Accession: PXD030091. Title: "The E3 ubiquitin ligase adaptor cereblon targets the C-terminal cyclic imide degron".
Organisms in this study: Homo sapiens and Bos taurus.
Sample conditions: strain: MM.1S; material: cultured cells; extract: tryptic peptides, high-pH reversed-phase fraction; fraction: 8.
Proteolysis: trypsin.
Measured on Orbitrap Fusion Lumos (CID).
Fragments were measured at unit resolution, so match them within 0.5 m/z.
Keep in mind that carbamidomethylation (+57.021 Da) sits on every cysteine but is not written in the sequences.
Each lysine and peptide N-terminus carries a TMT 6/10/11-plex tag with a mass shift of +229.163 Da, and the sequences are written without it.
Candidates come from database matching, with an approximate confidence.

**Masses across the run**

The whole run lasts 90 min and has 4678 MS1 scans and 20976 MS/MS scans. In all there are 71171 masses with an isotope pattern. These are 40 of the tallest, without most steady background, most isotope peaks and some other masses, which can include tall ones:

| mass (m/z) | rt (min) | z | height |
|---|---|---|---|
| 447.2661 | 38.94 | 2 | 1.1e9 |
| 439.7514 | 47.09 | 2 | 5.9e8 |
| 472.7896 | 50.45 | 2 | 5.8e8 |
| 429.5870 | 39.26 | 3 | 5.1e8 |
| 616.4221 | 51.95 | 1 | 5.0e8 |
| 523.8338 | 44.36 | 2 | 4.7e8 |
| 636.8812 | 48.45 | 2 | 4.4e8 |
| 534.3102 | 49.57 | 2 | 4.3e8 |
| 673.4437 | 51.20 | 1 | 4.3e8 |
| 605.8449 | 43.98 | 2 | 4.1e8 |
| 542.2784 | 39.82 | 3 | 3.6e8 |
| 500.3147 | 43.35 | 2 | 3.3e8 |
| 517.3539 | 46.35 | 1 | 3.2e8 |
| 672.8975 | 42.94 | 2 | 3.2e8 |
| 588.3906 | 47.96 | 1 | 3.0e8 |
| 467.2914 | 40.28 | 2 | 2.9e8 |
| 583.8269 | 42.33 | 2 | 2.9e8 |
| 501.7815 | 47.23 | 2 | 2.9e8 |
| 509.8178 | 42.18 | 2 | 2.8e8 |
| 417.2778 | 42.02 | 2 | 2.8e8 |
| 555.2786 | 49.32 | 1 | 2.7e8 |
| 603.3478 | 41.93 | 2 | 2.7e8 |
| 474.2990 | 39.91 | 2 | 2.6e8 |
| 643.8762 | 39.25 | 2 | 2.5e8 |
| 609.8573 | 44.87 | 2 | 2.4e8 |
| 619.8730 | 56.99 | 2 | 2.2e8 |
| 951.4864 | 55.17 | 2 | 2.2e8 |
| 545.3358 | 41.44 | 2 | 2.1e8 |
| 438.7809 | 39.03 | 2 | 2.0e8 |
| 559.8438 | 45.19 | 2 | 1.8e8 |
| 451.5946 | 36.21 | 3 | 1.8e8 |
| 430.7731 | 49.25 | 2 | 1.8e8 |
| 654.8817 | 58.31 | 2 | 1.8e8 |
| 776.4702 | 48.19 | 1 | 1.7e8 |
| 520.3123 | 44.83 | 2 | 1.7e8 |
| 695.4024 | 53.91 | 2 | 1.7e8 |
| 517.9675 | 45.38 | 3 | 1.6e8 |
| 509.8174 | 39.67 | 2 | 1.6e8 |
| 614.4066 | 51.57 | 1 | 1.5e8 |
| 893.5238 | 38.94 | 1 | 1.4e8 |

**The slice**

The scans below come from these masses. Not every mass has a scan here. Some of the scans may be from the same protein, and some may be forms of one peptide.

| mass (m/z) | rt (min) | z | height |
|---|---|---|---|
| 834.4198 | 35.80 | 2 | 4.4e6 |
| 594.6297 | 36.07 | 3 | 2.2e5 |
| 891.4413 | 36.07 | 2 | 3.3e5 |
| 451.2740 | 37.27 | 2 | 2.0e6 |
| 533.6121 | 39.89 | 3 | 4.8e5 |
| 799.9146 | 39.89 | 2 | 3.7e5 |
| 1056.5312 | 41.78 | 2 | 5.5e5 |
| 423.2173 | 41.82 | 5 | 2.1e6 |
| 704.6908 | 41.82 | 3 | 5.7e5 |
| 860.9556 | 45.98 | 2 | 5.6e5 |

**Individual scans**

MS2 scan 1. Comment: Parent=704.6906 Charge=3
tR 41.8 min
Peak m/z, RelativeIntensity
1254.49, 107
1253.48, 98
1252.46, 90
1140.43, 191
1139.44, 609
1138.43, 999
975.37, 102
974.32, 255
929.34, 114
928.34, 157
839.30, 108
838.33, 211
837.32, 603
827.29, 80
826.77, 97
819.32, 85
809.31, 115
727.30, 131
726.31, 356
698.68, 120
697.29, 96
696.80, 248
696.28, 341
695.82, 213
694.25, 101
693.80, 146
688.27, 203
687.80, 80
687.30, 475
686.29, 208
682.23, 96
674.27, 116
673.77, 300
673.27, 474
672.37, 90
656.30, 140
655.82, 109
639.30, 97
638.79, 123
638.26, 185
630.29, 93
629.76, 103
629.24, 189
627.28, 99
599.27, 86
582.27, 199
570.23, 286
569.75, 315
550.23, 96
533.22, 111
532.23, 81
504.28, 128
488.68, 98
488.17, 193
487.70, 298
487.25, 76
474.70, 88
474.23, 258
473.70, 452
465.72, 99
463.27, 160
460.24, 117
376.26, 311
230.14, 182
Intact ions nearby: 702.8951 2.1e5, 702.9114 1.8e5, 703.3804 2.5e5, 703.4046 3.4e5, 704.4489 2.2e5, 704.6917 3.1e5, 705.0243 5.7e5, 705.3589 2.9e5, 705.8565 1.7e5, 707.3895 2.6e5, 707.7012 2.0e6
Labelled peaks: y4 = 460.24 | y6 +HE = 726.31 | y8 +SD = 928.34 | y10 +PI = 1138.43 | y10^2 = 569.75 | y11^2 +H = 638.26 | b3 +THM = 599.27 | b5 +TH = 837.32 | b6 +H = 974.32 | b6^2 = 487.70 | b10^2 = 693.80 | b12^2 +HE = 826.77 | b4-18 = 682.23 | b5-18 = 819.32 | b9-18^2 = 627.28 | p-18^3 = 698.68 | y6 M+1 = 727.30 | b5 M+1 = 838.33 | y8 M+1 = 929.34 | b6 M+1 = 975.37 | y10 M+1 = 1139.44
Hits:
1) THMTHHPISDHEATLR | strong
Source protein: HLA class I histocompatibility antigen, A alpha chain (HLA-A, P04439) (or a close relative)

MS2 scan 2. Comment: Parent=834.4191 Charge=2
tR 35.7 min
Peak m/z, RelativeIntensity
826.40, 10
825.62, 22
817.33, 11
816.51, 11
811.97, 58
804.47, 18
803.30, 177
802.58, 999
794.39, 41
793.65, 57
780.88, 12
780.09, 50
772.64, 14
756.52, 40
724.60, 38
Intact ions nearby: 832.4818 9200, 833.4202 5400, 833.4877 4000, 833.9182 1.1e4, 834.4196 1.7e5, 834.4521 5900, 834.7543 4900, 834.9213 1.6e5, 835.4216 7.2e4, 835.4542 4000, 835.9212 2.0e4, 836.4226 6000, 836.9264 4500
Labelled peaks: p-18^2 = 825.62
Hits:
1) QEM[+15.9949]ASASSSQR[+28.0313]GR | very weak
Source protein: Heterogeneous nuclear ribonucleoprotein A1 (HNRNPA1, P09651) (or a close relative), if the peptide is right

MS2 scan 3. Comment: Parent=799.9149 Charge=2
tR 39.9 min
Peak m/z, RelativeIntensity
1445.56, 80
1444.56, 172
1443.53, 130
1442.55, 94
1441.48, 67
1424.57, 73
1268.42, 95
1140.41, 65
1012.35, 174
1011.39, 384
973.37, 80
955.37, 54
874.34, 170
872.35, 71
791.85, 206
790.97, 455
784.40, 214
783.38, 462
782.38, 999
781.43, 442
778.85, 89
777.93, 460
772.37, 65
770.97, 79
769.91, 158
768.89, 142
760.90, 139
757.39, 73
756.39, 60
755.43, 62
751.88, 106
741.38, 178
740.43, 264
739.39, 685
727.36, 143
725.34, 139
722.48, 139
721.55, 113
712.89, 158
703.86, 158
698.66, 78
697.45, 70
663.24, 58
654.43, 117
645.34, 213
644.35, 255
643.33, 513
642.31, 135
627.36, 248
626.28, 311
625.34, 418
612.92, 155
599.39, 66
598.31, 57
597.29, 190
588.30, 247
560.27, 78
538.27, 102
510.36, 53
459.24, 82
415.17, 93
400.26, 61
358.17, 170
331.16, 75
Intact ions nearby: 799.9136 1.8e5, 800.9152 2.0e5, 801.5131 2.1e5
Labelled peaks: y5 = 626.28 | y6 +T = 727.36 | y7 +F = 874.34 | y8 +H = 1011.39 | y9 +E = 1140.41 | y10 +Q = 1268.42 | b1 +T = 331.16 | b2 +Q = 459.24 | b3 +E = 588.30 | b4 +H = 725.34 | b5 +F = 872.35 | b6 +T = 973.37 | b8^2 +HN = 612.92 | b9^2 +T = 663.24 | b10 +V = 1424.57 | b10^2 = 712.89 | y3-17 = 358.17 | b6-18 = 955.37 | a3 = 560.27 | a4 = 697.45 | p-18^2 = 790.97 | y8 M+1 = 1012.35
Hits:
1) TQEHFTHNTVR | very strong
Source protein: Isoform 2 of Protein phosphatase 3 catalytic subunit alpha (PPP3CA, Q08209-2) (or a close relative)

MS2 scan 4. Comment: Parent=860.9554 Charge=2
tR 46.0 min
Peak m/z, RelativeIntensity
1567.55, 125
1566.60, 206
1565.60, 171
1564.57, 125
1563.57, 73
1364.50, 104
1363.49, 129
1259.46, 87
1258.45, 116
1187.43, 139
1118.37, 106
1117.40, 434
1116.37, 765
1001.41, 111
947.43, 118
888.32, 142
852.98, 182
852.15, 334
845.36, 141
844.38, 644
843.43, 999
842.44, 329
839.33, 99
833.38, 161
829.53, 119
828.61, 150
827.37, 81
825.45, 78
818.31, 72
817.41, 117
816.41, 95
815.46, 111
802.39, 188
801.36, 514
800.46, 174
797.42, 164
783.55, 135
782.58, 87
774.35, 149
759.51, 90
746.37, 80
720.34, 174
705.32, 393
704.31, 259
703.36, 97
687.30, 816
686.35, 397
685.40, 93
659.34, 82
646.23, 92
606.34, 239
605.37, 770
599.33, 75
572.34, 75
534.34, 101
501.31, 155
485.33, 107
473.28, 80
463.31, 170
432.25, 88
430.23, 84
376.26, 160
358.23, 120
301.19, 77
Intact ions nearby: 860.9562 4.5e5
Labelled peaks: y1 +K = 376.26 | y2 +S = 463.31 | y3 +A = 534.34 | y4 +A = 605.37 | y5 +D = 720.34 | y6 +L = 833.38 | y7 +N = 947.43 | b1 +Q = 358.23 | b3 +CQ = 646.23 | b4 +Q = 774.35 | b5 +N = 888.32 | b6 +L = 1001.41 | b7 +D = 1116.37 | b8 +A = 1187.43 | b9 +A = 1258.45 | y5-17 = 703.36 | y6-18 = 815.46 | a4 = 746.37 | p-18^2 = 852.15 | y4 M+1 = 606.34 | b7 M+1 = 1117.40 | b9 M+1 = 1259.46
Hits:
1) QCQQNLDAASK | very strong
Source protein: Mitotic spindle assembly checkpoint protein MAD1 (MAD1L1, Q9Y6D9)

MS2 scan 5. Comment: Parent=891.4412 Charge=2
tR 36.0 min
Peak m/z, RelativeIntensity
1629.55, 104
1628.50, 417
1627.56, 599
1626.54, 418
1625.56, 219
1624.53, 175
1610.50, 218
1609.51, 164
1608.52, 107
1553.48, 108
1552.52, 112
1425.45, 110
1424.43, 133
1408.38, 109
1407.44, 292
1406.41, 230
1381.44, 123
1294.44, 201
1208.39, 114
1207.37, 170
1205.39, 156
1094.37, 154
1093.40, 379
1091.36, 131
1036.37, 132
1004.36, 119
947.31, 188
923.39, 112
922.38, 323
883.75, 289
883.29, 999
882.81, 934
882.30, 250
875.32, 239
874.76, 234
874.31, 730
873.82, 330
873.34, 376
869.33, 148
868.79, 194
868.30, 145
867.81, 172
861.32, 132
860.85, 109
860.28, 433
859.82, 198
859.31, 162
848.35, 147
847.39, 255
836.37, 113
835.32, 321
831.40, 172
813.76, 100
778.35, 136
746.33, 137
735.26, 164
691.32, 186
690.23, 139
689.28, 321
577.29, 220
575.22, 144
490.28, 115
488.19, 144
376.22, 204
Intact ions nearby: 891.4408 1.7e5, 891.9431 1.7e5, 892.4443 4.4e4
Labelled peaks: y1 +K = 376.22 | y2 +N = 490.28 | y3 +S = 577.29 | y4 +N = 691.32 | y5 +S = 778.35 | y6 +G = 835.32 | y7 +S = 922.38 | y8 +N = 1036.37 | y9 +G = 1093.40 | y10 +N = 1207.37 | y11 +S = 1294.44 | y12 +S = 1381.44 | b3 +GNS = 488.19 | b4 +S = 575.22 | b5 +N = 689.28 | b6 +G = 746.33 | b7 +N = 860.28 | b8 +S = 947.31 | b9 +G = 1004.36 | b10 +S = 1091.36 | b11 +N = 1205.39 | b13 +SN = 1406.41 | p-18^2 = 882.81 | p-17^2 = 883.29 | b5 M+1 = 690.23 | y6 M+1 = 836.37 | y7 M+1 = 923.39 | y9 M+1 = 1094.37 | y10 M+1 = 1208.39
Hits:
1) GNSSNGNSGSNSNK | very strong
Source protein: THO complex subunit 2 (THOC2, Q8NI27)

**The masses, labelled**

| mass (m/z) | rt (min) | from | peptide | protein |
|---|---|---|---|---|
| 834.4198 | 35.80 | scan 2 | QEM[+15.9949]ASASSSQR[+28.0313]GR (only a guess) | HNRNPA1 (or a close relative), if the peptide is right |
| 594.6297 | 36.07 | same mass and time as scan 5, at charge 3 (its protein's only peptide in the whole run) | GNSSNGNSGSNSNK | THOC2 (rests on one peptide) |
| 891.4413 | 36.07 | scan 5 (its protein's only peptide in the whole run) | GNSSNGNSGSNSNK | THOC2 (rests on one peptide) |
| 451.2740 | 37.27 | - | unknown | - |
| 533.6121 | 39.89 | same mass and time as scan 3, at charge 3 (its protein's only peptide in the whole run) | TQEHFTHNTVR | PPP3CA (or a close relative) (rests on one peptide) |
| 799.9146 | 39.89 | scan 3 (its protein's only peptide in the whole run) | TQEHFTHNTVR | PPP3CA (or a close relative) (rests on one peptide) |
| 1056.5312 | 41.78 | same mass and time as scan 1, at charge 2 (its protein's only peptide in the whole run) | THMTHHPISDHEATLR | HLA-A (or a close relative) (rests on one peptide) |
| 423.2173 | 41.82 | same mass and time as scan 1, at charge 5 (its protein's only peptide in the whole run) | THMTHHPISDHEATLR | HLA-A (or a close relative) (rests on one peptide) |
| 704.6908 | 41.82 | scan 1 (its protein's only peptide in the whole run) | THMTHHPISDHEATLR | HLA-A (or a close relative) (rests on one peptide) |
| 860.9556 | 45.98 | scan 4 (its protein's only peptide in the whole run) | QCQQNLDAASK | MAD1L1 (rests on one peptide) |